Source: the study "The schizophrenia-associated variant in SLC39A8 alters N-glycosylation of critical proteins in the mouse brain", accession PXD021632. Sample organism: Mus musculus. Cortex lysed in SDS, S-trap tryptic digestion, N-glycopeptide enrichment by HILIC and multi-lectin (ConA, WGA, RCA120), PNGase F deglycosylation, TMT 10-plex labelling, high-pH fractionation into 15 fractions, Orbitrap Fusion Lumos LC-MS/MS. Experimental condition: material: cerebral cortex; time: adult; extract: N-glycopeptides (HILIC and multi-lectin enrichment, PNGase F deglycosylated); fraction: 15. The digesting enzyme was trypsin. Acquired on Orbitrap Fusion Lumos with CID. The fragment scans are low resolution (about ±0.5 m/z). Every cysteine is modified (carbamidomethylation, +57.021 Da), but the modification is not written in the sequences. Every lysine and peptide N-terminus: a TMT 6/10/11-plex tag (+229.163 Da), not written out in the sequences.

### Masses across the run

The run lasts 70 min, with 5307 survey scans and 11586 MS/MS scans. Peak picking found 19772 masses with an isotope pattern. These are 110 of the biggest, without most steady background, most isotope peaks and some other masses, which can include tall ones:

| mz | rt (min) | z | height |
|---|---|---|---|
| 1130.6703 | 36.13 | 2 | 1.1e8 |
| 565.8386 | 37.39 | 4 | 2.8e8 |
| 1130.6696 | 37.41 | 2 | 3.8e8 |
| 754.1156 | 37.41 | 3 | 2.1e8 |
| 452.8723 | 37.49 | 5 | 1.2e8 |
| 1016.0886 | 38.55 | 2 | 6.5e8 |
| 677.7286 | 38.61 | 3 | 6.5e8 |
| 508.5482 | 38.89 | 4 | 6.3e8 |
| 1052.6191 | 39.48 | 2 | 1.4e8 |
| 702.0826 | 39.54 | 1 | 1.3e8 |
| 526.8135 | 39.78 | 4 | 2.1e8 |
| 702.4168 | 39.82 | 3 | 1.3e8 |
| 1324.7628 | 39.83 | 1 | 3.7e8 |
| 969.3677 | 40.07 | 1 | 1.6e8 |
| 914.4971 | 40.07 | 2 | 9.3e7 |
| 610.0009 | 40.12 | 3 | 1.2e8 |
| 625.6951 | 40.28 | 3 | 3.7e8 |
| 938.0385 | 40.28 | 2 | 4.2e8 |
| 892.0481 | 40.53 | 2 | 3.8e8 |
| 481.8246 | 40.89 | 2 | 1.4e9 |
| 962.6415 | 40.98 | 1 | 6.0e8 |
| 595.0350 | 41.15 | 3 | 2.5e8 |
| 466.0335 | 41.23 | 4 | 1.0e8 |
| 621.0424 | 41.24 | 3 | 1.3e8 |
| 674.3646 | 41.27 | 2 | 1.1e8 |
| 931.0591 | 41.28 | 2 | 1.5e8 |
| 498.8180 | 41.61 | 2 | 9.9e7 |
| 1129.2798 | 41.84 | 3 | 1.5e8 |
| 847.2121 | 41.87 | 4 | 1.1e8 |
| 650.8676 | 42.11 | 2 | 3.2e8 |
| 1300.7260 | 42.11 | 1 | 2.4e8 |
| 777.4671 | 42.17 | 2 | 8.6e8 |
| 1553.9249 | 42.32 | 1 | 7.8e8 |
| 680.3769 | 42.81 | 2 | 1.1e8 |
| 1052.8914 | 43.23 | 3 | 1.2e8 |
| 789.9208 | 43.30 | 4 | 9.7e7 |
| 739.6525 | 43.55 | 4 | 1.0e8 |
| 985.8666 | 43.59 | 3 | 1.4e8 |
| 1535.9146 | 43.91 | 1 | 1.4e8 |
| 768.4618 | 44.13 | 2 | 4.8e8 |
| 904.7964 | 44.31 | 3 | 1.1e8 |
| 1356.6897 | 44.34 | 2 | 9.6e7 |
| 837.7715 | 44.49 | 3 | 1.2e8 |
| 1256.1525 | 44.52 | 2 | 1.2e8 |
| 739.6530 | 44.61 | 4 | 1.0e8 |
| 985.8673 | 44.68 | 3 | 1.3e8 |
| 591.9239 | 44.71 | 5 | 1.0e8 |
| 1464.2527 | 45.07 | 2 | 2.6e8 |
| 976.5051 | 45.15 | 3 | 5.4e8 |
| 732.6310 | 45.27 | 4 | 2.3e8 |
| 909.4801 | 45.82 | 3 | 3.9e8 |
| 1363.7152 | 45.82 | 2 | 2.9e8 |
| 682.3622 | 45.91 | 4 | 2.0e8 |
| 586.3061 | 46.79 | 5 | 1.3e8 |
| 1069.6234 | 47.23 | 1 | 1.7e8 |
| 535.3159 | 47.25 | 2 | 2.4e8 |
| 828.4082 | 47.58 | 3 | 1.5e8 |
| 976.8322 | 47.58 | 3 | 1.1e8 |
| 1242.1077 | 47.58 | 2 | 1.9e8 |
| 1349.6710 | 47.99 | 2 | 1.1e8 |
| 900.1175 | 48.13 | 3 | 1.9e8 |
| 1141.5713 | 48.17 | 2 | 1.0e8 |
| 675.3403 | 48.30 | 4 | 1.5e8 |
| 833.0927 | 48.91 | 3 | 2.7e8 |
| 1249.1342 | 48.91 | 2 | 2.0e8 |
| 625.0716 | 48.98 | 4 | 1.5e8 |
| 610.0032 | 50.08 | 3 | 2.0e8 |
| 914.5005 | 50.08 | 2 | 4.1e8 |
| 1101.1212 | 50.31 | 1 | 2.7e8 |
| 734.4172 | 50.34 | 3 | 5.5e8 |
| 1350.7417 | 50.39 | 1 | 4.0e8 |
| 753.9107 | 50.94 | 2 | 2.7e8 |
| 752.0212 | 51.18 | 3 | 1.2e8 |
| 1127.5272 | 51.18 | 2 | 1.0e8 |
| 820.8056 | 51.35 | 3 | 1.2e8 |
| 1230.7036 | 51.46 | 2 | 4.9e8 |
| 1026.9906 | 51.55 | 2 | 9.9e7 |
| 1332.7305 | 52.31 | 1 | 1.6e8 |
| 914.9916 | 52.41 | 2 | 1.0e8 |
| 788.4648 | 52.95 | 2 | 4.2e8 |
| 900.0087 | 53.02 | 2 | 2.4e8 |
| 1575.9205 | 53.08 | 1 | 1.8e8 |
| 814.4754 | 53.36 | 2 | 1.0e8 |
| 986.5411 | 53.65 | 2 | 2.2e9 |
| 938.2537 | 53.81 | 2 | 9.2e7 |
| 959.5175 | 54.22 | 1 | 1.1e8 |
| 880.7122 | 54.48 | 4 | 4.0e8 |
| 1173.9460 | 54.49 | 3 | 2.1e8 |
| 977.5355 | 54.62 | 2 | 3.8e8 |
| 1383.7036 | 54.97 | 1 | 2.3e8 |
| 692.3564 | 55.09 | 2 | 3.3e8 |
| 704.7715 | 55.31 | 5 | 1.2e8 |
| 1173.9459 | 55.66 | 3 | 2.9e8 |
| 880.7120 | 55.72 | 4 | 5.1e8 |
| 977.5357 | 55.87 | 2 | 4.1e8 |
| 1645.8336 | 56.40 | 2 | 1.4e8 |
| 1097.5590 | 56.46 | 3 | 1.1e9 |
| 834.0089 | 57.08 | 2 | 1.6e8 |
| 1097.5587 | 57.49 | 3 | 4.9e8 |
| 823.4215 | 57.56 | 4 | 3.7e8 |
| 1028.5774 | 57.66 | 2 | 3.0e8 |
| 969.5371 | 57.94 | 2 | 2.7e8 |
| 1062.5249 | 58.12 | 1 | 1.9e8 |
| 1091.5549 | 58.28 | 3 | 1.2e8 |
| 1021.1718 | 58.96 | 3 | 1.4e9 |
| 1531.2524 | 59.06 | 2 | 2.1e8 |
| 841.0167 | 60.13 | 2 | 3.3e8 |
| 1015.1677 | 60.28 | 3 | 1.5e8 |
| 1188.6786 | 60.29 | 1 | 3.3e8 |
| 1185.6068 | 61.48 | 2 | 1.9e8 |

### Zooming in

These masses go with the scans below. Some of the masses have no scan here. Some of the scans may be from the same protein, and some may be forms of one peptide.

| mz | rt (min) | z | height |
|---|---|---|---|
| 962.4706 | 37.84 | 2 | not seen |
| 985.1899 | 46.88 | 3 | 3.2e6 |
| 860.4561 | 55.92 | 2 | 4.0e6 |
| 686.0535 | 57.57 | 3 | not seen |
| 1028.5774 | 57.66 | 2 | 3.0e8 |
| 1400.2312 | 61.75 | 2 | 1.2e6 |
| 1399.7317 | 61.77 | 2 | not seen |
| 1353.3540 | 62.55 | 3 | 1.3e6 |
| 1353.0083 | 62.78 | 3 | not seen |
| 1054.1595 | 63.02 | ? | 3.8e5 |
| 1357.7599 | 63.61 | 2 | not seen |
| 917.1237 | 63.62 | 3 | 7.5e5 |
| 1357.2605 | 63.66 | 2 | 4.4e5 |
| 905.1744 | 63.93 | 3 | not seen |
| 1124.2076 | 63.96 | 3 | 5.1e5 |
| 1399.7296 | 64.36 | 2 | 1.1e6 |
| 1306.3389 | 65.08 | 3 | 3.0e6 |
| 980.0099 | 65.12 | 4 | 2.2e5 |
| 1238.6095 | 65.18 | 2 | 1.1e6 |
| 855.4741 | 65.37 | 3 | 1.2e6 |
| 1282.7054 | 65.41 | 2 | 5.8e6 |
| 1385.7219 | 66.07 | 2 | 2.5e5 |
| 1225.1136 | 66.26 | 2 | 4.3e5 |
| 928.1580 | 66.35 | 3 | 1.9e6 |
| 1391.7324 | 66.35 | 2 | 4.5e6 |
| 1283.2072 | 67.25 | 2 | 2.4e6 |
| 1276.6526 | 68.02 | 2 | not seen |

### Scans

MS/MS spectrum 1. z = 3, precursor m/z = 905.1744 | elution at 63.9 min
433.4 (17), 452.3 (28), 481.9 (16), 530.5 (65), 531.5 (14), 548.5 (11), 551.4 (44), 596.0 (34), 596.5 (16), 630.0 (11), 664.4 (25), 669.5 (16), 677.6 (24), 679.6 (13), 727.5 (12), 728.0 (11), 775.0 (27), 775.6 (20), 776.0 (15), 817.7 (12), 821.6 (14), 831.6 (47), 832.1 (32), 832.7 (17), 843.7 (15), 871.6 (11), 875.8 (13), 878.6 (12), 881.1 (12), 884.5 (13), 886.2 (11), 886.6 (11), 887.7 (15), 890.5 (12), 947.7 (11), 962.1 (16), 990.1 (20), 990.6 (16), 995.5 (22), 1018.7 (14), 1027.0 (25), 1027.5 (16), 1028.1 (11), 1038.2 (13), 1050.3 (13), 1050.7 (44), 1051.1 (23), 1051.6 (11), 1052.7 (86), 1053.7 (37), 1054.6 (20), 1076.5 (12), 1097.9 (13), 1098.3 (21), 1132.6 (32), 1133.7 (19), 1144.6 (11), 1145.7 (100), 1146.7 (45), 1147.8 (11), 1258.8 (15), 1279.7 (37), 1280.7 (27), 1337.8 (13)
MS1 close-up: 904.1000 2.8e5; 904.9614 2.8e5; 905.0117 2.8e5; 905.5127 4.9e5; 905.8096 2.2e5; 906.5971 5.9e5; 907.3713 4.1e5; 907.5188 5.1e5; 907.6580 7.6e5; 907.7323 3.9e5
ID: FKLDLDFPNLPYLMDGK
Certainty: very strong
Fragment annotation:
mz,ion
1052.7,y7
831.6,b10(2+)
1279.7,y9
1053.7,y7 isotope
596.0,b6(2+)
1280.7,y9 isotope
775.0,b9(2+)
433.4,y2
481.9,b4(2+)
990.6,y15(2+)
669.5,b7(2+)
1337.8,b7
548.5,y3

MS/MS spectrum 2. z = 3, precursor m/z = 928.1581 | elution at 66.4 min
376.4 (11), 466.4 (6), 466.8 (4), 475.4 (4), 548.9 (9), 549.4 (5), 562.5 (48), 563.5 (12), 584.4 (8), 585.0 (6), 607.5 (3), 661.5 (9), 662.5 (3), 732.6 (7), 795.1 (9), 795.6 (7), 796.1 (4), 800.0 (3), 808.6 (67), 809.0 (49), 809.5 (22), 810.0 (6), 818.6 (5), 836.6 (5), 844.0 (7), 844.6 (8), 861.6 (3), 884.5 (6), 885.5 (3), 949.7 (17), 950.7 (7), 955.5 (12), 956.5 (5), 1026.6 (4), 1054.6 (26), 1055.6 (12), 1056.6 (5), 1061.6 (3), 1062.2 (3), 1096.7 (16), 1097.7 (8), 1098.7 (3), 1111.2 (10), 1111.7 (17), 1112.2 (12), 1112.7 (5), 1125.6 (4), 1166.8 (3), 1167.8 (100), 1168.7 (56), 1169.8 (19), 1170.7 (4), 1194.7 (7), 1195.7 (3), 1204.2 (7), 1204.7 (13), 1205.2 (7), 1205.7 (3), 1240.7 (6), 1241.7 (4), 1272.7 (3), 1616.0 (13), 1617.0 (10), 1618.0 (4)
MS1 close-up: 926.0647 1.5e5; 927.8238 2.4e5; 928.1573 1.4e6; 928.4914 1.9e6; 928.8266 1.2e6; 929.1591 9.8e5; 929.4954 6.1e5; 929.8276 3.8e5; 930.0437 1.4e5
ID: FMVQTIFAPPNISDMEAVWK
Certainty: very strong
Fragment annotation:
mz,ion
1167.8,b8
808.6,y12(2+)
1168.7,b8 isotope
562.5,y2
949.7,b6
1096.7,b7
1616.0,y12
563.5,y2 isotope
376.4,y1
1111.2,b18(2+)
1617.0,y12 isotope
661.5,y3
795.1,b12(2+)
548.9,b7(2+)
1097.7,b7 isotope
1194.7,y8
844.0,y13(2+)
950.7,b6 isotope
732.6,y4
818.6,b5-H2O
836.6,b5
1195.7,y8 isotope
607.5,b3
861.6,y5
662.5,y3 isotope
1061.6,b17(2+)

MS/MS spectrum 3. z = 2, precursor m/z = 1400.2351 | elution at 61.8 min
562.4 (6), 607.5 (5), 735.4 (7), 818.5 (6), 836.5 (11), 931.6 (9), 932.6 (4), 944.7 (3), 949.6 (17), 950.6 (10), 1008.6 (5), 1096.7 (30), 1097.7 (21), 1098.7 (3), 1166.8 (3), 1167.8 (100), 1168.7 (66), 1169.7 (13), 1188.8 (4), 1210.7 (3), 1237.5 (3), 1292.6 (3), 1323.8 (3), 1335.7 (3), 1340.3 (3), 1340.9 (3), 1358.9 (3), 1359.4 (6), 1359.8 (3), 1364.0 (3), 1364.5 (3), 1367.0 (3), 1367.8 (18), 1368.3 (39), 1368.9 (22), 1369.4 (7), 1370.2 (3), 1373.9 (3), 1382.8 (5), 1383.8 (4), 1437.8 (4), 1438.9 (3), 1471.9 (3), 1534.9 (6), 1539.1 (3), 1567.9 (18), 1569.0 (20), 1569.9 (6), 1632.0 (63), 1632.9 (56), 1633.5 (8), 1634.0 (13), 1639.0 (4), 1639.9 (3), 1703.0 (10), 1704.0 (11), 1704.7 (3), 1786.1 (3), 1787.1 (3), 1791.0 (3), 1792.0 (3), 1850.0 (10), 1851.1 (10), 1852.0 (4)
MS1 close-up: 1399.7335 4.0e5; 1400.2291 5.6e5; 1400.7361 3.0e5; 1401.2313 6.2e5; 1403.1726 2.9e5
ID: FMVQTIFAPPNISDM[Oxidation]EAVWK via the M+1 peak
Certainty: very strong
Fragment annotation:
mz,ion
1167.8,b8
1168.7,b8 isotope
1632.0,y12
1632.9,y12 isotope
1096.7,b7
1097.7,b7 isotope
949.6,b6
1704.0,y13 isotope
836.5,b5
1850.0,y14
1851.1,y14 isotope
950.6,b6 isotope
1703.0,y13
931.6,b6-H2O
735.4,b4
818.5,b5-H2O
1534.9,y11
562.4,y2
607.5,b3
1008.6,y6
1437.8,y10
1210.7,y8
1323.8,y9
1791.0,b14
1438.9,y10 isotope
1792.0,b14 isotope

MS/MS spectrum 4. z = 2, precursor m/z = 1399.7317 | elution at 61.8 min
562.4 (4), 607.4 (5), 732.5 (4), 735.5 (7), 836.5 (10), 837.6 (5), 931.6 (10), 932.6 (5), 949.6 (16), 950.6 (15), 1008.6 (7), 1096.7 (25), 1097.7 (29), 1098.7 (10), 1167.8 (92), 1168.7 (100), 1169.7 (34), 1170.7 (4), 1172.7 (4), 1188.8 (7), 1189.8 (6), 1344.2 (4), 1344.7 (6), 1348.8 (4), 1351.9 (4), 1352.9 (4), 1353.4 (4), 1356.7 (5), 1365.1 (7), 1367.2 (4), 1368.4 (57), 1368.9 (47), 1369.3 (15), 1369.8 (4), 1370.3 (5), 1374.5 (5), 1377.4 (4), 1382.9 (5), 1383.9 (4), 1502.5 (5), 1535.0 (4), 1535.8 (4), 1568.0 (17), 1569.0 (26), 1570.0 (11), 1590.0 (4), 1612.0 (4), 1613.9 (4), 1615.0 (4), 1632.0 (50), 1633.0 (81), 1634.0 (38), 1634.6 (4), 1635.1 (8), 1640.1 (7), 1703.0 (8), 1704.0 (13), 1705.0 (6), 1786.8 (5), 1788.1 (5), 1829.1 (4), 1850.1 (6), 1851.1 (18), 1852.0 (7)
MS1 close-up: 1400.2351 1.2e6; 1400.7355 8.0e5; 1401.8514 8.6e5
Against scan 2, the neutral mass is about 16.00 Da heavier. Recurring here: that scan's b3, b5, b6, b7, b8, y2 and y4. Shifted by that mass: scan 2's y12 to 1632.0.
ID: FMVQTIFAPPNISDM[Oxidation]EAVWK
Certainty: very strong
Fragment annotation:
mz,ion
1167.8,b8
1632.0,y12
1096.7,b7
949.6,b6
836.5,b5
931.6,b6-H2O
1703.0,y13
1008.6,y6
735.5,b4
1850.1,y14
837.6,b5 isotope
607.4,b3
1615.0,y12-H2O isotope
1613.9,y12-H2O
1535.0,y11
732.5,y4
1535.8,y11 isotope
562.4,y2

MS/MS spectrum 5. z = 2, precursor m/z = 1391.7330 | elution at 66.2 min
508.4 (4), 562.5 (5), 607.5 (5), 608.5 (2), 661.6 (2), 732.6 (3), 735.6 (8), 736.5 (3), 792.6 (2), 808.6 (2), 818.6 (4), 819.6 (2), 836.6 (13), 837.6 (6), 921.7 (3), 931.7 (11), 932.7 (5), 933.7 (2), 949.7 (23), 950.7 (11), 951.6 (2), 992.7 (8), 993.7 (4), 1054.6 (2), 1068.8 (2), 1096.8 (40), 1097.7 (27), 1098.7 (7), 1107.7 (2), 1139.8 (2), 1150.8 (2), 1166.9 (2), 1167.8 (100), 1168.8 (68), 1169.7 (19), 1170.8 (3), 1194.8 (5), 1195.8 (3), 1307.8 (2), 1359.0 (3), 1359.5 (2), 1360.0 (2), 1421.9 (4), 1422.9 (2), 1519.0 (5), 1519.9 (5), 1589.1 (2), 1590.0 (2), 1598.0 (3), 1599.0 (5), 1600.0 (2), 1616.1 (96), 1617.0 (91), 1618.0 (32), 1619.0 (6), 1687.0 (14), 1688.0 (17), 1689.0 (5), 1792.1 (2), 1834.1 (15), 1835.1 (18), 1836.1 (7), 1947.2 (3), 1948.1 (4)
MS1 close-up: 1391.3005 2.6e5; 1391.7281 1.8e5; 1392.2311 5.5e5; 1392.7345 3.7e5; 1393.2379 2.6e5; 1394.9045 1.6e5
The same neutral mass as scan 2, in a different charge state and at about the same time. The peaks in common include that scan's b6, b7, b8, y2, y3, y4, y8 and y12.
ID: FMVQTIFAPPNISDMEAVWK
Certainty: very strong
Fragment annotation:
mz,ion
1167.8,b8
1616.1,y12
1617.0,y12 isotope
1168.8,b8 isotope
1096.8,b7
1097.7,b7 isotope
949.7,b6
1835.1,y14 isotope
1688.0,y13 isotope
1834.1,y14
1687.0,y13
836.6,b5
950.7,b6 isotope
931.7,b6-H2O
992.7,y6
735.6,b4
837.6,b5 isotope
607.5,b3
1194.8,y8
1519.9,y11 isotope
562.5,y2
1519.0,y11
1599.0,y12-NH3
818.6,b5-H2O
1421.9,y10
993.7,y6 isotope
1948.1,y15 isotope
508.4,b2
921.7,a6
1598.0,y12-H2O
732.6,y4
1195.8,y8 isotope
736.5,b4 isotope
1947.2,y15
1139.8,a8
1422.9,y10 isotope
1150.8,b8-NH3
1068.8,a7
1600.0,y12-NH3 isotope
808.6,a5
1590.0,b12 isotope
1589.1,b12
1107.7,y7
1307.8,y9
661.6,y3
608.5,b3 isotope

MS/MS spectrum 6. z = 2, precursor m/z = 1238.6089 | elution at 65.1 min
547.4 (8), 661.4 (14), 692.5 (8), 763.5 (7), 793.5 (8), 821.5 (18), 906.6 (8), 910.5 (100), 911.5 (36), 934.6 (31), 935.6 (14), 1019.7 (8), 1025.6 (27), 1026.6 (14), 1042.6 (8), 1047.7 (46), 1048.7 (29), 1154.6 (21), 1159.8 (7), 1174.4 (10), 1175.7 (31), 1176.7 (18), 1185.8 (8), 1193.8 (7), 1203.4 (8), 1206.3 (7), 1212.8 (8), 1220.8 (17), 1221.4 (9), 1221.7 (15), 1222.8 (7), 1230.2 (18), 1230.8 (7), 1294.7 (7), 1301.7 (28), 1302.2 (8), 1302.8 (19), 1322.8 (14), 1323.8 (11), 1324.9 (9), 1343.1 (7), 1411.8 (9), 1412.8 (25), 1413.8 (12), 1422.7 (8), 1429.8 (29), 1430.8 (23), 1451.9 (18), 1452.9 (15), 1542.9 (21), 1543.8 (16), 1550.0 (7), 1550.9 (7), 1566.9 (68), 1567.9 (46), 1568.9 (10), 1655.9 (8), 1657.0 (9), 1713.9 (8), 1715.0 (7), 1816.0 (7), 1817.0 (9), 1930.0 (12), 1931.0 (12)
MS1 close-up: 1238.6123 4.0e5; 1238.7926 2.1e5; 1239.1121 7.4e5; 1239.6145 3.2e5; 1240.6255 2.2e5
ID: FGINCLIQFEDFANANAFR
Certainty: very strong
Fragment annotation:
mz,ion
910.5,y8
1566.9,b11
1567.9,b11 isotope
1047.7,b7
911.5,y8 isotope
1175.7,b8
934.6,b6
1048.7,b7 isotope
1429.8,y12
1301.7,y11
1025.6,y9
1412.8,y12-NH3
1430.8,y12 isotope
1542.9,y13
1154.6,y10
1176.7,b8 isotope
1451.9,b10
821.5,b5
1543.8,y13 isotope
1452.9,b10 isotope
1026.6,y9 isotope
1322.8,b9
935.6,b6 isotope
661.4,b4
1931.0,y16 isotope
1930.0,y16
1413.8,y12-NH3 isotope
1323.8,b9 isotope
1817.0,y15 isotope
1657.0,y14 isotope
1411.8,y12-H2O
692.5,y6
547.4,b3
1713.9,b12
793.5,a5
1655.9,y14
1019.7,a7
906.6,a6
763.5,y7
1816.0,y15
1550.9,b11-NH3 isotope
1715.0,b12 isotope
1294.7,a9
1550.0,b11-NH3

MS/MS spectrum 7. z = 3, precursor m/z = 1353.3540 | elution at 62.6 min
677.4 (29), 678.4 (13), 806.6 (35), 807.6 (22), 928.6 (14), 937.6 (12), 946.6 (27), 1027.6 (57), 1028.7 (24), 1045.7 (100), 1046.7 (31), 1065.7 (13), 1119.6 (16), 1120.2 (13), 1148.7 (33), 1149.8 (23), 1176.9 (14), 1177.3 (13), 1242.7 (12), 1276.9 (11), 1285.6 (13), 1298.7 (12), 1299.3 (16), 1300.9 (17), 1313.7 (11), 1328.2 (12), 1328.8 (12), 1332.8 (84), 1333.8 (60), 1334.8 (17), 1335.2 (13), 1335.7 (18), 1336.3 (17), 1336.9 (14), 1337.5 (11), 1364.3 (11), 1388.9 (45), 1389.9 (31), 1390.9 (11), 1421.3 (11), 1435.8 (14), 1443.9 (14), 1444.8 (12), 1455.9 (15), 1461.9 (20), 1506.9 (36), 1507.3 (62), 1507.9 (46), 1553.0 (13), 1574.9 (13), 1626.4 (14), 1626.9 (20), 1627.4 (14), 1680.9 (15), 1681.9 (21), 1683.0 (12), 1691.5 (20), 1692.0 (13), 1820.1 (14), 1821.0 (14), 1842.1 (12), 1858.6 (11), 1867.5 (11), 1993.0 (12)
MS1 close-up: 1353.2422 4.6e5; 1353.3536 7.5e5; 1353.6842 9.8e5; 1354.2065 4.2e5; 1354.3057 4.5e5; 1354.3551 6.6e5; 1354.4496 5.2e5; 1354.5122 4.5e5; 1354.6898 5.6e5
ID: IGYNPATVPFVPISGWHGDN[Deamidated]MLEPSPNMPWFK
Certainty: strong
Fragment annotation:
mz,ion
1045.7,b8
1332.8,y9
1507.3,y24(2+)
1333.8,y9 isotope
1027.6,b8-H2O
1388.9,b11
806.6,y4
1148.7,y7
1389.9,b11 isotope
1046.7,b8 isotope
677.4,b4
946.6,b7
1149.8,y7 isotope
807.6,y4 isotope
1691.5,y28(2+)
1626.9,b28(2+)
1461.9,y10
1335.7,y21(2+)
1299.3,b22(2+)
1119.6,b19(2+)
1455.9,b25(2+)
928.6,b7-H2O
1443.9,y10-H2O
1574.9,y11
678.4,b4 isotope
1177.3,b20(2+)
1065.7,y16(2+)
1993.0,y15
1842.1,b31(2+)
1444.8,y10-H2O isotope
937.6,y5
1242.7,b21(2+)
1858.6,y31(2+)

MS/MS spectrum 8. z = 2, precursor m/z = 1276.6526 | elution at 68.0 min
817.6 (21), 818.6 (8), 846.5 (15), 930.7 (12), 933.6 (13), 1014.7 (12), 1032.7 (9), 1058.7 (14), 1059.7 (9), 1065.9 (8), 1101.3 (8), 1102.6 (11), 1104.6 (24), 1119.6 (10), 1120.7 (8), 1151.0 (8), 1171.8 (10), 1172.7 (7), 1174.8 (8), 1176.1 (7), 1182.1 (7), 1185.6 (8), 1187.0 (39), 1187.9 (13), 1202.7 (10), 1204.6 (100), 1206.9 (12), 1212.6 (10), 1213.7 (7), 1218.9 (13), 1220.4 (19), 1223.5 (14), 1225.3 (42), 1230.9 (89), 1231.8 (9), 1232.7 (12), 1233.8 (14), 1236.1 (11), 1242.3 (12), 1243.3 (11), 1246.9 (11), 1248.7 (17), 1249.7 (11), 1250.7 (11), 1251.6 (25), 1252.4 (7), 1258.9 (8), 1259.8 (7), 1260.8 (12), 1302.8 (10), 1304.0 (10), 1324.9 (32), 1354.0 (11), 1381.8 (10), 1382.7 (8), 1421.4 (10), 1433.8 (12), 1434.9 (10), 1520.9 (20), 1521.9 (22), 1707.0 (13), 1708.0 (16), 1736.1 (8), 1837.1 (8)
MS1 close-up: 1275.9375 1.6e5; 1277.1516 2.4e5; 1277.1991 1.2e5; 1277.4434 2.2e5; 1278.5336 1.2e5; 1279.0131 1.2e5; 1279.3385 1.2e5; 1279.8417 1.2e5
ID: EATWESVSMMLQLGGTVIGSAR
Certainty: strong
Fragment annotation:
mz,ion
1521.9,y15 isotope
817.6,y9
1520.9,y15
1708.0,a13
846.5,b5
1058.7,y11
1707.0,y17
933.6,b6
1014.7,b7-H2O
930.7,y10
1232.7,b9-H2O
1433.8,y14
1250.7,b9
1434.9,y14 isotope
1381.8,b10
1302.8,y13
1119.6,b8
1171.8,y12
1032.7,b7
1059.7,y11 isotope
1120.7,b8 isotope
1382.7,b10 isotope
1736.1,b13
1172.7,y12 isotope

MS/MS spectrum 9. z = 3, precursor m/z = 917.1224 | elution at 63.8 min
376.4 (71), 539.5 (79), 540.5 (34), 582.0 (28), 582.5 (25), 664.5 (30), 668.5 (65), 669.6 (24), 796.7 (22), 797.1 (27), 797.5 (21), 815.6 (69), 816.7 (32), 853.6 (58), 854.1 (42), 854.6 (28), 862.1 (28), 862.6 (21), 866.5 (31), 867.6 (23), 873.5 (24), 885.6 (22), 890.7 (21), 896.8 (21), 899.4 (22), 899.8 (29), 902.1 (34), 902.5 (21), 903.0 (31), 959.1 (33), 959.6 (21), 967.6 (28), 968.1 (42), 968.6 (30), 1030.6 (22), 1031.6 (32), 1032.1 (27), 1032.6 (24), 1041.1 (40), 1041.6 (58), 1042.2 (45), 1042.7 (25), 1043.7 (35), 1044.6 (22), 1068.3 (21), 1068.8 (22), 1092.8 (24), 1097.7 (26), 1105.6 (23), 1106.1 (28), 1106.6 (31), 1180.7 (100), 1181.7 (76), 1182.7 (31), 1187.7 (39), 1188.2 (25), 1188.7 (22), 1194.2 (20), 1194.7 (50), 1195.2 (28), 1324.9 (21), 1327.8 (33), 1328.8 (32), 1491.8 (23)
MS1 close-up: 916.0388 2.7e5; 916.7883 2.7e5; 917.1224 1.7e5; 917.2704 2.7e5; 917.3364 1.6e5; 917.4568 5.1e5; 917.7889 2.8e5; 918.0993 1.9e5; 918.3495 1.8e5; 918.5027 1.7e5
ID: N[Deamidated]CTFIN[Deamidated]TVFYNTDLFEYK
Certainty: weak
Next best: N[Deamidated]CTFINTVFYN[Deamidated]TDLFEYK (very weak); N[Deamidated]CTFINTVFYNTDLFEYK via the M+1 peak (very weak)
Fragment annotation for the leading candidate:
mz,ion
539.5,y2
376.4,y1
815.6,y4
668.5,y3
1041.6,b15(2+)
968.1,b14(2+)
854.1,b12(2+)
1187.7,b17(2+)
1043.7,y6
540.5,y2 isotope
959.1,b14-H2O(2+)
816.7,y4 isotope
866.5,b5
1106.1,b16(2+)
669.6,y3 isotope
1491.8,b10
1044.6,y6 isotope
902.5,b13-H2O(2+)
1194.2,y17-H2O(2+)

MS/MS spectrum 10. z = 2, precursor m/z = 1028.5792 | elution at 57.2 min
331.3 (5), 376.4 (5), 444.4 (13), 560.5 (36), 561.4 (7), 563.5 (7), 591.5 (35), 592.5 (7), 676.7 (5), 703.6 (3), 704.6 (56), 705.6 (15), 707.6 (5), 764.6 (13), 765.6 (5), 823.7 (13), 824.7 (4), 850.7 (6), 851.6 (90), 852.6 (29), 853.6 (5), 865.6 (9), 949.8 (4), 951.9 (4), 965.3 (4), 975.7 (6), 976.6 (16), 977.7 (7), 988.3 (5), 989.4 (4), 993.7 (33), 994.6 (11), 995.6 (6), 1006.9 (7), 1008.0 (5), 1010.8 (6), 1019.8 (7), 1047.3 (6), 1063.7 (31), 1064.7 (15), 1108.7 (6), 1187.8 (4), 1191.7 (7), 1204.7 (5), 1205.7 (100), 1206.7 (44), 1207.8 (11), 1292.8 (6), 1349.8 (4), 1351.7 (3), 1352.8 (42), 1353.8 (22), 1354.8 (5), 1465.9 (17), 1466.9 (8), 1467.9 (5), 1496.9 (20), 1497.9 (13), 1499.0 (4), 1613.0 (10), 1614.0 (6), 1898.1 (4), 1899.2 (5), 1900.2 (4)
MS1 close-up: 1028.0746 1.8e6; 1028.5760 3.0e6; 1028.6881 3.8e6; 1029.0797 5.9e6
ID: TLFLFPN[Deamidated]QTGFPSK
Certainty: very strong
Fragment annotation:
mz,ion
1205.7,y9
851.6,b5
704.6,b4
1206.7,y9 isotope
1352.8,y10
560.5,y3
591.5,b3
993.7,y7
1063.7,b7
852.6,b5 isotope
1353.8,y10 isotope
1496.9,b11
1465.9,y11
976.6,y7-NH3
705.6,b4 isotope
1064.7,b7 isotope
444.4,b2
1497.9,b11 isotope
823.7,a5
764.6,y5
994.6,y7 isotope
1613.0,y12
865.6,y6
1466.9,y11 isotope
563.5,a3
592.5,b3 isotope
561.4,y3 isotope
977.7,y7-NH3 isotope
1019.8,parent-H2O(2+)
1191.7,b8
975.7,y7-H2O
1292.8,b9
1614.0,y12 isotope
1108.7,y8
376.4,y1
765.6,y5 isotope
331.3,b1
707.6,y4
676.7,a4
1187.8,y9-H2O
1349.8,b10

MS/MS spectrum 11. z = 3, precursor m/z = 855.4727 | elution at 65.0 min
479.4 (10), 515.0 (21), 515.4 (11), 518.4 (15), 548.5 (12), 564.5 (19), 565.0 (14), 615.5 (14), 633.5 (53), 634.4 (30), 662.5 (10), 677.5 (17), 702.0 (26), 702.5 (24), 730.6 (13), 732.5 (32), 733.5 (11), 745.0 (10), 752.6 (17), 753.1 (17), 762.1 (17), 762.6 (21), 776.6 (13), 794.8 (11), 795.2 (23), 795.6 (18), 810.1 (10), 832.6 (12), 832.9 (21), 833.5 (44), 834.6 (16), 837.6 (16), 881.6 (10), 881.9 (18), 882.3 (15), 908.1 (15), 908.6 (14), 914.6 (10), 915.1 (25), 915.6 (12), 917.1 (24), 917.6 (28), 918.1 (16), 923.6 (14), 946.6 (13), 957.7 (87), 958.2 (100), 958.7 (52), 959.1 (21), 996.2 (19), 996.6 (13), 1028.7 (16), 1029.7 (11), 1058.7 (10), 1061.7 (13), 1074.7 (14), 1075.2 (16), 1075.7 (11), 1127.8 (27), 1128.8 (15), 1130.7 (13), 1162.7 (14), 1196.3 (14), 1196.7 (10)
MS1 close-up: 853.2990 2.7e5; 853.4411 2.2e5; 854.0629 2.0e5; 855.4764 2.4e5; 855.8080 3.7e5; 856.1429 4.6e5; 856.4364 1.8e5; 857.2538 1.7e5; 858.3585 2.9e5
ID: YLQPLLAVQFTN[Deamidated]LTVDTEIR
Certainty: very strong
Fragment annotation:
mz,ion
957.7,b6
633.5,y5
833.5,y7
732.5,y6
1127.8,b8
702.0,b10(2+)
917.1,b14(2+)
752.6,b11(2+)
834.6,y7 isotope
1028.7,b7
1128.8,b8 isotope
518.4,y4
1074.7,b17(2+)
1162.7,y10
1061.7,y9
946.6,y8
1029.7,b7 isotope
733.5,y6 isotope
810.1,b12(2+)

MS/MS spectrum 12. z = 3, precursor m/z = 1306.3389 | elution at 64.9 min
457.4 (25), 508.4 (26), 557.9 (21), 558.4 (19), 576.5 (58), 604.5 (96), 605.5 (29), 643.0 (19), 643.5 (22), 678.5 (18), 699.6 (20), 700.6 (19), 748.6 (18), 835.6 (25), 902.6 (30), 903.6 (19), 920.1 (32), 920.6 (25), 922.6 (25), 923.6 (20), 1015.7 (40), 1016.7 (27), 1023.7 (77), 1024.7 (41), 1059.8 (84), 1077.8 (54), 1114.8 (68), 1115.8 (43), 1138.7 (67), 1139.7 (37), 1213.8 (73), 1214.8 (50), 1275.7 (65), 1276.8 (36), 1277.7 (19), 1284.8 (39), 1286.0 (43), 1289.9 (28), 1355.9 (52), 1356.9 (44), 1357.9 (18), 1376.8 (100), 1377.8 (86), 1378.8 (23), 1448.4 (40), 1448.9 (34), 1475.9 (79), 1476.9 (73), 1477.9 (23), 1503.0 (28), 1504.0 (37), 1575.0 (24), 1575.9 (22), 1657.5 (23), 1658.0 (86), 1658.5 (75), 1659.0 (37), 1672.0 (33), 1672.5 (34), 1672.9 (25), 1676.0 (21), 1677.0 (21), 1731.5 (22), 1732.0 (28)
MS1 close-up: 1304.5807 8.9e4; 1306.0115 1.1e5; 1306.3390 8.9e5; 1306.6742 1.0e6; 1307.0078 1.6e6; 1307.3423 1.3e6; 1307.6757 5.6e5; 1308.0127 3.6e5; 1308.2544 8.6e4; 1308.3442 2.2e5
ID: NLFPSNLVVAAFTTSATDYTVVTHN[Deamidated]TSSGN[Deamidated]VTK
Certainty: strong
Fragment annotation:
mz,ion
1376.8,y11
604.5,b3
1377.8,y11 isotope
1475.9,y12
1023.7,y8
1213.8,b9
1476.9,y12 isotope
1114.8,b8
1138.7,y9
1275.7,y10
576.5,y3
1355.9,b11
1214.8,b9 isotope
1356.9,b11 isotope
1115.8,b8 isotope
1024.7,y8 isotope
1015.7,b7
1284.8,b10
1139.7,y9 isotope
1276.8,y10 isotope
920.1,y15(2+)
902.6,b6
605.5,b3 isotope
1503.0,b12
1016.7,b7 isotope
508.4,b7(2+)
835.6,y6
922.6,y7
457.4,b2
1575.0,y13
1657.5,y30(2+)
1575.9,y13 isotope
1676.0,y14
557.9,b8(2+)
1677.0,y14 isotope
643.0,b10(2+)
903.6,b6 isotope
678.5,b11(2+)
748.6,y5

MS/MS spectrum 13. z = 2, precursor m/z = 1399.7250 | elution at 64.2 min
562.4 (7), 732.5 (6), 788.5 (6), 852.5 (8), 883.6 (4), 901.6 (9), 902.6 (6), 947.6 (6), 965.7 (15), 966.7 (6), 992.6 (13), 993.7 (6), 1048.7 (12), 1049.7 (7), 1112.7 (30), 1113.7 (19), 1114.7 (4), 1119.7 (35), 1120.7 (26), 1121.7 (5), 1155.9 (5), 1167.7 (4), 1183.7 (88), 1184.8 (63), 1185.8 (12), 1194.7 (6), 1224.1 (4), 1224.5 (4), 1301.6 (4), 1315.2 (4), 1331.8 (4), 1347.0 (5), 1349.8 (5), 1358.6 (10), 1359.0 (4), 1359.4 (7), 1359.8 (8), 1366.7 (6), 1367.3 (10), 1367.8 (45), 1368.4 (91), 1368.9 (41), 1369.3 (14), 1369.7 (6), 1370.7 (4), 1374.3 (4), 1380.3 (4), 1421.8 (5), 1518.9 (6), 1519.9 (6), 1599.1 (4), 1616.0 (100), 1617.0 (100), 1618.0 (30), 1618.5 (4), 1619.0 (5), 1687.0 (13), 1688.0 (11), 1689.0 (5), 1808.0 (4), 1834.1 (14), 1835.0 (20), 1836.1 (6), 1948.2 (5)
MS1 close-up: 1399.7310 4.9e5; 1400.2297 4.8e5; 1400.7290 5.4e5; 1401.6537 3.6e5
Against scan 2, the neutral mass is about 15.98 Da heavier. The peaks in common include that scan's y2, y4, y8 and y12. Shifted by that mass: scan 2's b5 to 852.5, b6 to 965.7, b7 to 1112.7, b8 to 1183.7.
ID: FM[Oxidation]VQTIFAPPNISDMEAVWK
Certainty: very strong
Fragment annotation:
mz,ion
1616.0,y12
1617.0,y12 isotope
1183.7,b8
1184.8,b8 isotope
1112.7,b7
1113.7,b7 isotope
965.7,b6
1834.1,y14
992.6,y6
1687.0,y13
1688.0,y13 isotope
852.5,b5
1359.8,b10-H2O
562.4,y2
1194.7,y8
1519.9,y11 isotope
993.7,y6 isotope
732.5,y4
1518.9,y11
947.6,b6-H2O
966.7,b6 isotope
1349.8,a10
1155.9,a8
1421.8,y10

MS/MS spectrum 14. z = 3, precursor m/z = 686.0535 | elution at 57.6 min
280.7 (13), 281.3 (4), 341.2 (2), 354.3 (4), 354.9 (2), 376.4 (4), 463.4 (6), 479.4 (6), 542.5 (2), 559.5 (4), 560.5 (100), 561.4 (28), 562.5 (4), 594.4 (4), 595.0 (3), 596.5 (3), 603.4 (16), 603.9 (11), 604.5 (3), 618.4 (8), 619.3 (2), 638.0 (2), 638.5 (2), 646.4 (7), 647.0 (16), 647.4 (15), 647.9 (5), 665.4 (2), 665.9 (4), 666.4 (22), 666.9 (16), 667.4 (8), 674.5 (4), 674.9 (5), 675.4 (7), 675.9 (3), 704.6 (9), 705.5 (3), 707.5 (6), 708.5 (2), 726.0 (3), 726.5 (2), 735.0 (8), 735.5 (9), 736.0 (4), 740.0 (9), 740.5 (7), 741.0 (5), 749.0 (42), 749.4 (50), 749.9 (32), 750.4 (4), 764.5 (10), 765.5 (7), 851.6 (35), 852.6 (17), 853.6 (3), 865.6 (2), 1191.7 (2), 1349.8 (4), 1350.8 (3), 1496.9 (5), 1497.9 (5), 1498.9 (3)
The same neutral mass as scan 10, at another charge and at about the same time. The peaks in common include that scan's b8, b10, b11, y1, y3, y4, y5 and y6.
ID: TLFLFPN[Deamidated]QTGFPSK
Certainty: moderate
Next best: TLFLFPNQ[Deamidated]TGFPSK (very weak)
Fragment annotation for the leading candidate:
mz,ion
560.5,y3
749.0,b11(2+)
851.6,b5
561.4,y3 isotope
666.4,b10-H2O(2+)
852.6,b5 isotope
647.0,b9(2+)
603.4,y9(2+)
280.7,y3(2+)
764.5,y5
740.0,b11-H2O(2+)
704.6,b4
675.4,b10(2+)
463.4,y2
707.5,y4
1497.9,b11 isotope
1496.9,b11
594.4,y9-H2O(2+)
1349.8,b10
376.4,y1
354.3,y4(2+)
596.5,b8(2+)
1350.8,b10 isotope
705.5,b4 isotope
865.6,y6
1191.7,b8
638.0,b9-H2O(2+)
708.5,y4 isotope

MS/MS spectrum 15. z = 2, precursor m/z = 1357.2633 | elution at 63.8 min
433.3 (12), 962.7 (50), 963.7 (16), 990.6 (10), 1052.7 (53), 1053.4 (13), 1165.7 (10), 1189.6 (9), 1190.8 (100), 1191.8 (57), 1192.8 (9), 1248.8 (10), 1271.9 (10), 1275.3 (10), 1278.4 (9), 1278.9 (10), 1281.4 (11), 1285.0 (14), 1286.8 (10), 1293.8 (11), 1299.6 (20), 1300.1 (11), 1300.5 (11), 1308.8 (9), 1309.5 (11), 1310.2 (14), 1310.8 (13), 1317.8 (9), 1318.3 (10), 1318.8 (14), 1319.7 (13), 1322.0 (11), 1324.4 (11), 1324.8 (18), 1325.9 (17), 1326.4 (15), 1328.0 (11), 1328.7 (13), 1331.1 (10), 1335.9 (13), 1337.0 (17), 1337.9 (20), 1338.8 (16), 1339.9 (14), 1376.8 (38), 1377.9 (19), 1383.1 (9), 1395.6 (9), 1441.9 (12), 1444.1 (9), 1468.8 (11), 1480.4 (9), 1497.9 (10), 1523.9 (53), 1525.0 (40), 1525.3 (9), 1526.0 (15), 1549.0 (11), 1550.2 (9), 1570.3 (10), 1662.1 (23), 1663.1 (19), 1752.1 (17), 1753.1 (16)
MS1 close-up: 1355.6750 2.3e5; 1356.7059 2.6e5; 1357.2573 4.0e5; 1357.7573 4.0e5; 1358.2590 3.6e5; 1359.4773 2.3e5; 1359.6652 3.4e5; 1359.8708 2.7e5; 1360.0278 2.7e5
Same neutral mass as scan 1, at another charge and at about the same time. The peaks in common include that scan's b7, y2, y7 and y15(2+).
ID: FKLDLDFPNLPYLMDGK
Certainty: strong
Fragment annotation:
mz,ion
1190.8,b6
1191.8,b6 isotope
1523.9,y11
1052.7,y7
962.7,b4
1525.0,y11 isotope
1376.8,y10
1662.1,b10
1337.9,b7
1663.1,b10 isotope
1377.9,y10 isotope
1752.1,y13
1753.1,y13 isotope
963.7,b4 isotope
1338.8,b7 isotope
433.3,y2
1549.0,b9
1165.7,y8
990.6,y15(2+)
1550.2,b9 isotope

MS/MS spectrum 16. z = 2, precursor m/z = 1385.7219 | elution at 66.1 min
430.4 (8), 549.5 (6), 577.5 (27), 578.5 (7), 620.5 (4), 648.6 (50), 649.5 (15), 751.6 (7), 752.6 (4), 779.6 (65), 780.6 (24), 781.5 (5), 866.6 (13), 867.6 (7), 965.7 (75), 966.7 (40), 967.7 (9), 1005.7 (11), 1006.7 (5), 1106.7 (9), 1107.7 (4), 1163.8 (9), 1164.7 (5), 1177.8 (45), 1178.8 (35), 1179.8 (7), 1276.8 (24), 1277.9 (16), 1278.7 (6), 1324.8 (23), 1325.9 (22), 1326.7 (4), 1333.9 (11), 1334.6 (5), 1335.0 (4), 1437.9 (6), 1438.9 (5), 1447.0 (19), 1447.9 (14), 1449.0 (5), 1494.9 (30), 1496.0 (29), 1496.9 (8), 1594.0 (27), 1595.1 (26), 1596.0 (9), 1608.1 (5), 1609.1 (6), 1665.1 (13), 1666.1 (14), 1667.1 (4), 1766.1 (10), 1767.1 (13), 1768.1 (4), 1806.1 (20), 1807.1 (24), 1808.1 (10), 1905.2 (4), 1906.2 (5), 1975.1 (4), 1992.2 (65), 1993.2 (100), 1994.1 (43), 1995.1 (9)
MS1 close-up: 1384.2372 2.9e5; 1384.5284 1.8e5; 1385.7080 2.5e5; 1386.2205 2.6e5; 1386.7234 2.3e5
ID: SLFAMPETGIGLFPDVGGGYFLPR
Certainty: very strong
Fragment annotation:
mz,ion
965.7,y9
779.6,b5
1992.2,y19
648.6,b4
1177.8,y11
966.7,y9 isotope
1178.8,y11 isotope
1494.9,y14
1496.0,y14 isotope
1594.0,b13
577.5,b3
1595.1,b13 isotope
1807.1,b15 isotope
780.6,b5 isotope
1276.8,b10
1324.8,y12
1325.9,y12 isotope
1806.1,b15
1447.0,b12
1277.9,b10 isotope
649.5,b4 isotope
1447.9,b12 isotope
1666.1,y16 isotope
866.6,y8
1665.1,y16
1767.1,y17 isotope
1005.7,b7
1333.9,b11
1766.1,y17
1106.7,b8
1163.8,b9
430.4,b2
578.5,b3 isotope
867.6,y8 isotope
751.6,a5
549.5,a3
1437.9,y13
1006.7,b7 isotope
1164.7,b9 isotope
1608.1,y15
1906.2,b16 isotope
1438.9,y13 isotope
1905.2,b16
620.5,a4
1975.1,y19-NH3
752.6,y6
1107.7,b8 isotope

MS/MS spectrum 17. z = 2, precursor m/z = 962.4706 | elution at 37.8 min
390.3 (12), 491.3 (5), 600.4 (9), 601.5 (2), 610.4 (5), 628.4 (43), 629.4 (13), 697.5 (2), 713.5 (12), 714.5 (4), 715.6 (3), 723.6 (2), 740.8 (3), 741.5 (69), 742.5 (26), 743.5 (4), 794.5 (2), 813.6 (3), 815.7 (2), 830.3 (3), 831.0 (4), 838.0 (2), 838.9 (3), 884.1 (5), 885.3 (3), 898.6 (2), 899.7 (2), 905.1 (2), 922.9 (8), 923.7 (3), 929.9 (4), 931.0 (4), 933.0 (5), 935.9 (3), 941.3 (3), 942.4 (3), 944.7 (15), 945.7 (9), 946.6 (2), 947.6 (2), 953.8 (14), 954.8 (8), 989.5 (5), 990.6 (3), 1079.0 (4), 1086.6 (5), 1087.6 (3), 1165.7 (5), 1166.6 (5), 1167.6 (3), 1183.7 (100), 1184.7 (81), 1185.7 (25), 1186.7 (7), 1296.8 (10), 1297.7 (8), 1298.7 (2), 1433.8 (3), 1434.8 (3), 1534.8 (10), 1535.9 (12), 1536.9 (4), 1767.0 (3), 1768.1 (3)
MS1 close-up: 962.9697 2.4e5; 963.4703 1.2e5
ID: SSSHLPPSSYFN[Deamidated]ASGR
Certainty: strong
Fragment annotation:
mz,ion
1183.7,y11
1184.7,y11 isotope
741.5,b5
628.4,b4
742.5,b5 isotope
953.8,parent-H2O(2+)
629.4,b4 isotope
390.3,y4
713.5,a5
1535.9,b12 isotope
1296.8,y12
1534.8,b12
600.4,a4
1297.7,y12 isotope
491.3,b3
1165.7,y11-H2O
989.5,y9
610.4,b4-H2O
1086.6,y10
1433.8,y13
1087.6,y10 isotope
990.6,y9 isotope
1434.8,y13 isotope
723.6,b5-H2O

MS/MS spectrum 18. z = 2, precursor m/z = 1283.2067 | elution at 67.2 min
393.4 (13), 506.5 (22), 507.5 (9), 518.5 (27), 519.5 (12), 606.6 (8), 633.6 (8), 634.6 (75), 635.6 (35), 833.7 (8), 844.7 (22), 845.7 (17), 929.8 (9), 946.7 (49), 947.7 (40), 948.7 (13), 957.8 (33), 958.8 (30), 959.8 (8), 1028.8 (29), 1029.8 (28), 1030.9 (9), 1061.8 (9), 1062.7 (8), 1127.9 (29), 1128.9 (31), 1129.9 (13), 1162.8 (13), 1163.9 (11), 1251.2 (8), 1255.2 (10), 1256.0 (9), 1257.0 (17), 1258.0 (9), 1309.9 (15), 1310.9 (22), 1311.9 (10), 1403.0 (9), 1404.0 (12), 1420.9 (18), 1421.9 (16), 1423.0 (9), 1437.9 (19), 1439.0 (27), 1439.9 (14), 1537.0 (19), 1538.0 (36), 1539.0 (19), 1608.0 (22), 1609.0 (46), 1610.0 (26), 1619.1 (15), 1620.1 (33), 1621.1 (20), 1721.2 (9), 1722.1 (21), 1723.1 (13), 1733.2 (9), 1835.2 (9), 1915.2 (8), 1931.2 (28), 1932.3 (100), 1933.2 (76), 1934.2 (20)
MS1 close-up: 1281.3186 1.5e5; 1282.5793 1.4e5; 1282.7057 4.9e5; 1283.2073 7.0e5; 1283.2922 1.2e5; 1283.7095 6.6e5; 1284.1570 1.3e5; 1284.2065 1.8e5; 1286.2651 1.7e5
Relative to scan 11, the neutral mass is about 1.00 Da heavier. The peaks in common include that scan's b7, b8, y4, y5, y7, y8, y9 and y10.
ID: YLQPLLAVQ[Deamidated]FTN[Deamidated]LTVDTEIR
Certainty: moderate
Next best: YLQPLLAVQFTN[Deamidated]LTVDTEIR via the M+1 peak (very weak)
Fragment annotation for the leading candidate:
mz,ion
1932.3,y17
634.6,b3
946.7,y8
1609.0,y14
1538.0,y13
635.6,b3 isotope
1620.1,b12
957.8,b6
1028.8,b7
1127.9,b8
518.5,y4
1439.0,y12
1610.0,y14 isotope
844.7,b5
506.5,b2
1722.1,y15
1621.1,b12 isotope
1539.0,y13 isotope
1420.9,y12-H2O
1257.0,b9
1421.9,y12-H2O isotope
1309.9,y11
1439.9,y12 isotope
393.4,b1
1723.1,y15 isotope
1162.8,y10
1404.0,b10
519.5,y4 isotope
1163.9,y10 isotope
1835.2,y16
1258.0,b9 isotope
507.5,b2 isotope
1061.8,y9
1733.2,b13
929.8,a6
1915.2,b15-H2O or y17-NH3
833.7,y7
606.6,a3
633.6,y5

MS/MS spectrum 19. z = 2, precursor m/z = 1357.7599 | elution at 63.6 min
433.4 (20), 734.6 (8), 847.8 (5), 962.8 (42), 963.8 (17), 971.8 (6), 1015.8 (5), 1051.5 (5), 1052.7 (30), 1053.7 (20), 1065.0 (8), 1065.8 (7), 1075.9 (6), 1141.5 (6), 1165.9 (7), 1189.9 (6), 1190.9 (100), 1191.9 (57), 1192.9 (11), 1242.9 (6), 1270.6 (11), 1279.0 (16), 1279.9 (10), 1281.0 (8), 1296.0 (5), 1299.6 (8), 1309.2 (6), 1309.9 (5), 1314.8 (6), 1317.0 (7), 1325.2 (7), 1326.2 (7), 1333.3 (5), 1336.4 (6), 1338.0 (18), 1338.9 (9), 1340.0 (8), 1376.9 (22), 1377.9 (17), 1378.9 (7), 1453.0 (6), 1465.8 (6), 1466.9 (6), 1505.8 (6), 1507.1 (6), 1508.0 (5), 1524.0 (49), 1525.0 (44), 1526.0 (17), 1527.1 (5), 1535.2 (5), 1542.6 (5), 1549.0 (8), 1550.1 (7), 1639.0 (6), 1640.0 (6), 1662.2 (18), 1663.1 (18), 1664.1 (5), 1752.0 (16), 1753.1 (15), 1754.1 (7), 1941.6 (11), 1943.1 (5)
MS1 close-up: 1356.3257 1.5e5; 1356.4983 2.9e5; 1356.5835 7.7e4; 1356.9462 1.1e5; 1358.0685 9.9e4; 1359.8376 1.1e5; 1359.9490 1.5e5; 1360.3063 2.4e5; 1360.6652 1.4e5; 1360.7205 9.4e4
ID: FKLDLDFPNLPYLMDGK via the M+1 peak
Certainty: strong
Fragment annotation:
mz,ion
1190.9,b6
1191.9,b6 isotope
1524.0,y11
1525.0,y11 isotope
962.8,b4
1052.7,y7
1376.9,y10
433.4,y2
1053.7,y7 isotope
1663.1,b10 isotope
1662.2,b10
1338.0,b7
963.8,b4 isotope
1377.9,y10 isotope
1752.0,y13
1753.1,y13 isotope
1279.9,y9
1338.9,b7 isotope
1281.0,y9 isotope
1549.0,b9
734.6,b2
1165.9,y8
1550.1,b9 isotope
1075.9,b5
1639.0,y12
1640.0,y12 isotope
847.8,b3

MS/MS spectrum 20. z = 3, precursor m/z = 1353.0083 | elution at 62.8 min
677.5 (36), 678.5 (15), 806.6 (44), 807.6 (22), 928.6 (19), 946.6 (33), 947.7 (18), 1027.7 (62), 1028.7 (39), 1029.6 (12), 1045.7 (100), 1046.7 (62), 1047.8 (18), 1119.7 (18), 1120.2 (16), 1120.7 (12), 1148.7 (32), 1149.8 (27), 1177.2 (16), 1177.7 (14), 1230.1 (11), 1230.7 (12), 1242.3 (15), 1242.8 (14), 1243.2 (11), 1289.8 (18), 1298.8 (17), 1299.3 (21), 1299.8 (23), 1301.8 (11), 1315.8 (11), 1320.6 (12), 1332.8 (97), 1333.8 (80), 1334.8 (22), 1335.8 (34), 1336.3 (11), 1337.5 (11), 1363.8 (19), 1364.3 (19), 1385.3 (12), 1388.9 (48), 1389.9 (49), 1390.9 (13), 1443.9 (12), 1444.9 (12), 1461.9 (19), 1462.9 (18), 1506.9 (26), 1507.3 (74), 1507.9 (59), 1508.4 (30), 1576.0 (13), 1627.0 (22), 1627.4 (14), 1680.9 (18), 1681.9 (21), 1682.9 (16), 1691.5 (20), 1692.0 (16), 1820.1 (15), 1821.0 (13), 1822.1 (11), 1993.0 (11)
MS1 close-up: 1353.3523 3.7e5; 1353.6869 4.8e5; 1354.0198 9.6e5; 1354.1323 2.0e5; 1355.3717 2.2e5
Against scan 7, the neutral mass is about 1.04 Da lighter. Recurring here: scan 7's b19(2+), b21(2+), b22(2+), y4, y7, y9, y10 and y24(2+).
ID: IGYNPATVPFVPISGWHGDNMLEPSPNMPWFK
Certainty: strong
Fragment annotation:
mz,ion
1045.7,b8
1332.8,y9
1333.8,y9 isotope
1027.7,b8-H2O
1046.7,b8 isotope
1389.9,b11 isotope
1388.9,b11
806.6,y4
1028.7,b8-H2O isotope
677.5,b4
946.6,b7
1148.7,y7
1149.8,y7 isotope
1506.9,y24(2+)
807.6,y4 isotope
1681.9,y28-H2O(2+)
928.6,b7-H2O
1461.9,y10
1119.7,b19(2+)
1289.8,b10
1462.9,y10 isotope
947.7,b7 isotope
1298.8,b22(2+)
678.5,b4 isotope
1820.1,y13
1242.3,b21(2+)
1177.7,y18-H2O(2+)
1821.0,y13 isotope
1443.9,y10-H2O
1315.8,y9-NH3
1230.1,y19(2+)

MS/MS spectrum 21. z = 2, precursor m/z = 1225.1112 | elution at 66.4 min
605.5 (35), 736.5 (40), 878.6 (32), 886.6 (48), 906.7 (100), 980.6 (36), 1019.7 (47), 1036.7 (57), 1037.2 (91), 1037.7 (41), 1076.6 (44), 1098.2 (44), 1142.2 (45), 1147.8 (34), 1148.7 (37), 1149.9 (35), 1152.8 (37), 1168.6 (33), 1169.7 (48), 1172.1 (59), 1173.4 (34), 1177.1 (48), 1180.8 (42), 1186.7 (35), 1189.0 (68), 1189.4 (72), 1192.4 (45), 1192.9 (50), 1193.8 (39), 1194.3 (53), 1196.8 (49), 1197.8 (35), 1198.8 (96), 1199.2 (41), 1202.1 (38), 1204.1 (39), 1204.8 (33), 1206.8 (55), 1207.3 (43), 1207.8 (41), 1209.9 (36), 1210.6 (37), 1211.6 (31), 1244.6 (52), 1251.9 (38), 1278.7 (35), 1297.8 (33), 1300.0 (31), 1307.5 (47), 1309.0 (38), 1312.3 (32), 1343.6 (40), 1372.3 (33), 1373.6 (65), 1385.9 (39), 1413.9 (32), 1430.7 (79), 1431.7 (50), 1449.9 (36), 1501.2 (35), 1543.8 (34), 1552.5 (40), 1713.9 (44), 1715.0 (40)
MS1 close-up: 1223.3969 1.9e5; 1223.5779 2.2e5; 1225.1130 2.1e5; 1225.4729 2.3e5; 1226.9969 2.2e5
ID: LVYMGLLGYCTGLMDNMLR
Certainty: strong
Fragment annotation:
mz,ion
906.7,b6
1430.7,y12
1373.6,y11
1431.7,y12 isotope
1019.7,b7
1713.9,y15
1076.6,b8
736.5,b4
1715.0,y15 isotope
1210.6,y10
605.5,b3
1543.8,y13
1211.6,y10 isotope

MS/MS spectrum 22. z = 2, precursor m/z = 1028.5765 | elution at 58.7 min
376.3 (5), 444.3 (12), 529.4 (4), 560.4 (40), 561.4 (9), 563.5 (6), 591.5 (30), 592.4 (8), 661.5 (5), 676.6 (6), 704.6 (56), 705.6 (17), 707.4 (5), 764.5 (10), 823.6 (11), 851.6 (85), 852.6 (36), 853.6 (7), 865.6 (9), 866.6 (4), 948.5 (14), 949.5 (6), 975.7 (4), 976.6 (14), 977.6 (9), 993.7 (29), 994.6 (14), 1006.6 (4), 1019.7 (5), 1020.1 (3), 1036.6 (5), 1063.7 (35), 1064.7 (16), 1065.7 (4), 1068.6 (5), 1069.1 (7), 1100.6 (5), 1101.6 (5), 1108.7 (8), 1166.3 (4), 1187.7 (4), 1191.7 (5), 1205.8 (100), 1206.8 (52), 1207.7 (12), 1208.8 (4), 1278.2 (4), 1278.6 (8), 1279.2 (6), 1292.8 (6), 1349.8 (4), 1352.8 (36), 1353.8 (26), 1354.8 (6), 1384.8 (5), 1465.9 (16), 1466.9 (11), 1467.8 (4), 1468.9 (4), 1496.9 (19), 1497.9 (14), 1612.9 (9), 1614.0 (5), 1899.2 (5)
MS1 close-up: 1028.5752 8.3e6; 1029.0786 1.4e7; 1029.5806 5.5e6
The same precursor as scan 10, but 2 min later. The peaks in common include scan 10's y5, y6, y7, y8, y9, y10, y11 and y12.
ID: TLFLFPN[Deamidated]QTGFPSK
Certainty: very strong
Fragment annotation:
mz,ion
1205.8,y9
851.6,b5
704.6,b4
1206.8,y9 isotope
560.4,y3
852.6,b5 isotope
1352.8,y10
1063.7,b7
591.5,b3
993.7,y7
1353.8,y10 isotope
1496.9,b11
705.6,b4 isotope
1465.9,y11
1064.7,b7 isotope
1497.9,b11 isotope
976.6,y7-NH3
994.6,y7 isotope
948.5,b6
444.3,b2
823.6,a5
1466.9,y11 isotope
764.5,y5
561.4,y3 isotope
1612.9,y12
865.6,y6
977.6,y7-NH3 isotope
592.4,b3 isotope
1108.7,y8
1292.8,b9
949.5,b6 isotope
676.6,a4
563.5,a3
1191.7,b8
1614.0,y12 isotope
707.4,y4
376.3,y1
1019.7,parent-H2O(2+)
1349.8,b10
975.7,y7-H2O
866.6,y6 isotope
1187.7,y9-H2O

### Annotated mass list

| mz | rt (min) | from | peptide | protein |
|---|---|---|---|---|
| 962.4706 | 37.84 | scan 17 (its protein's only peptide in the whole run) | SSSHLPPSSYFN[Deamidated]ASGR | Tpp1 (rests on one peptide) |
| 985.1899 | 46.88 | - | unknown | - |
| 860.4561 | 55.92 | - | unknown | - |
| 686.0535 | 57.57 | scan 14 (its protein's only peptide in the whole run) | TLFLFPN[Deamidated]QTGFPSK (site uncertain) | Bcan (rests on one peptide) |
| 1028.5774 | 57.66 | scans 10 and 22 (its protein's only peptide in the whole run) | TLFLFPN[Deamidated]QTGFPSK | Bcan (rests on one peptide) |
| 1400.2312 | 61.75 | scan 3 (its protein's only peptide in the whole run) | FMVQTIFAPPNISDM[Oxidation]EAVWK via the M+1 peak | Vapa (rests on one peptide) |
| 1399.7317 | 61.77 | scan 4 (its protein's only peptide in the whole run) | FMVQTIFAPPNISDM[Oxidation]EAVWK | Vapa (rests on one peptide) |
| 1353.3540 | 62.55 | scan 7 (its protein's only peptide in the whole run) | IGYNPATVPFVPISGWHGDN[Deamidated]MLEPSPNMPWFK | Eef1a2 (rests on one peptide) |
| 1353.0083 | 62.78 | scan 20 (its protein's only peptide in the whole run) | IGYNPATVPFVPISGWHGDNMLEPSPNMPWFK | Eef1a2 (rests on one peptide) |
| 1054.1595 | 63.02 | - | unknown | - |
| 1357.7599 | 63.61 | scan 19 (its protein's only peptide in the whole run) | FKLDLDFPNLPYLMDGK via the M+1 peak | Gstm5 (rests on one peptide) |
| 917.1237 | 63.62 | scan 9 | N[Deamidated]CTFIN[Deamidated]TVFYNTDLFEYK (modification uncertain) | Sv2a |
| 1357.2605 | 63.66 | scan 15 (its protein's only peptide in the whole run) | FKLDLDFPNLPYLMDGK | Gstm5 (rests on one peptide) |
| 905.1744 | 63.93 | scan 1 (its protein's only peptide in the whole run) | FKLDLDFPNLPYLMDGK | Gstm5 (rests on one peptide) |
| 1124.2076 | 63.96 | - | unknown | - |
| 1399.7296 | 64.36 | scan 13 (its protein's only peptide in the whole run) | FM[Oxidation]VQTIFAPPNISDMEAVWK | Vapa (rests on one peptide) |
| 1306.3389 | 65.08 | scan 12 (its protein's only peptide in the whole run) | NLFPSNLVVAAFTTSATDYTVVTHN[Deamidated]TSSGN[Deamidated]VTK | Slc1a4 (rests on one peptide) |
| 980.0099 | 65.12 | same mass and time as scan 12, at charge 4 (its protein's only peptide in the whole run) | NLFPSNLVVAAFTTSATDYTVVTHN[Deamidated]TSSGN[Deamidated]VTK | Slc1a4 (rests on one peptide) |
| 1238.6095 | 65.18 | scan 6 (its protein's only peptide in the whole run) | FGINCLIQFEDFANANAFR | Me3 (rests on one peptide) |
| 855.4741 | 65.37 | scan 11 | YLQPLLAVQFTN[Deamidated]LTVDTEIR | Atp1b1 |
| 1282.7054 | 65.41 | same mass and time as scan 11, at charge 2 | YLQPLLAVQFTN[Deamidated]LTVDTEIR | Atp1b1 |
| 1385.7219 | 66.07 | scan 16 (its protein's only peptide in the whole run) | SLFAMPETGIGLFPDVGGGYFLPR | Hibch (rests on one peptide) |
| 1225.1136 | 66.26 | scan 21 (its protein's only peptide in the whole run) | LVYMGLLGYCTGLMDNMLR | Ndufc2 (rests on one peptide) |
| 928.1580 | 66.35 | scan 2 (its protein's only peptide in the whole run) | FMVQTIFAPPNISDMEAVWK | Vapa (rests on one peptide) |
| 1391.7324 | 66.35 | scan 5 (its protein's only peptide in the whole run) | FMVQTIFAPPNISDMEAVWK | Vapa (rests on one peptide) |
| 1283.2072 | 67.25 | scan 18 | YLQPLLAVQ[Deamidated]FTN[Deamidated]LTVDTEIR (uncertain) | Atp1b1 |
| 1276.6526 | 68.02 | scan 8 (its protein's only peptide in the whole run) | EATWESVSMMLQLGGTVIGSAR | Pfkm (rests on one peptide) |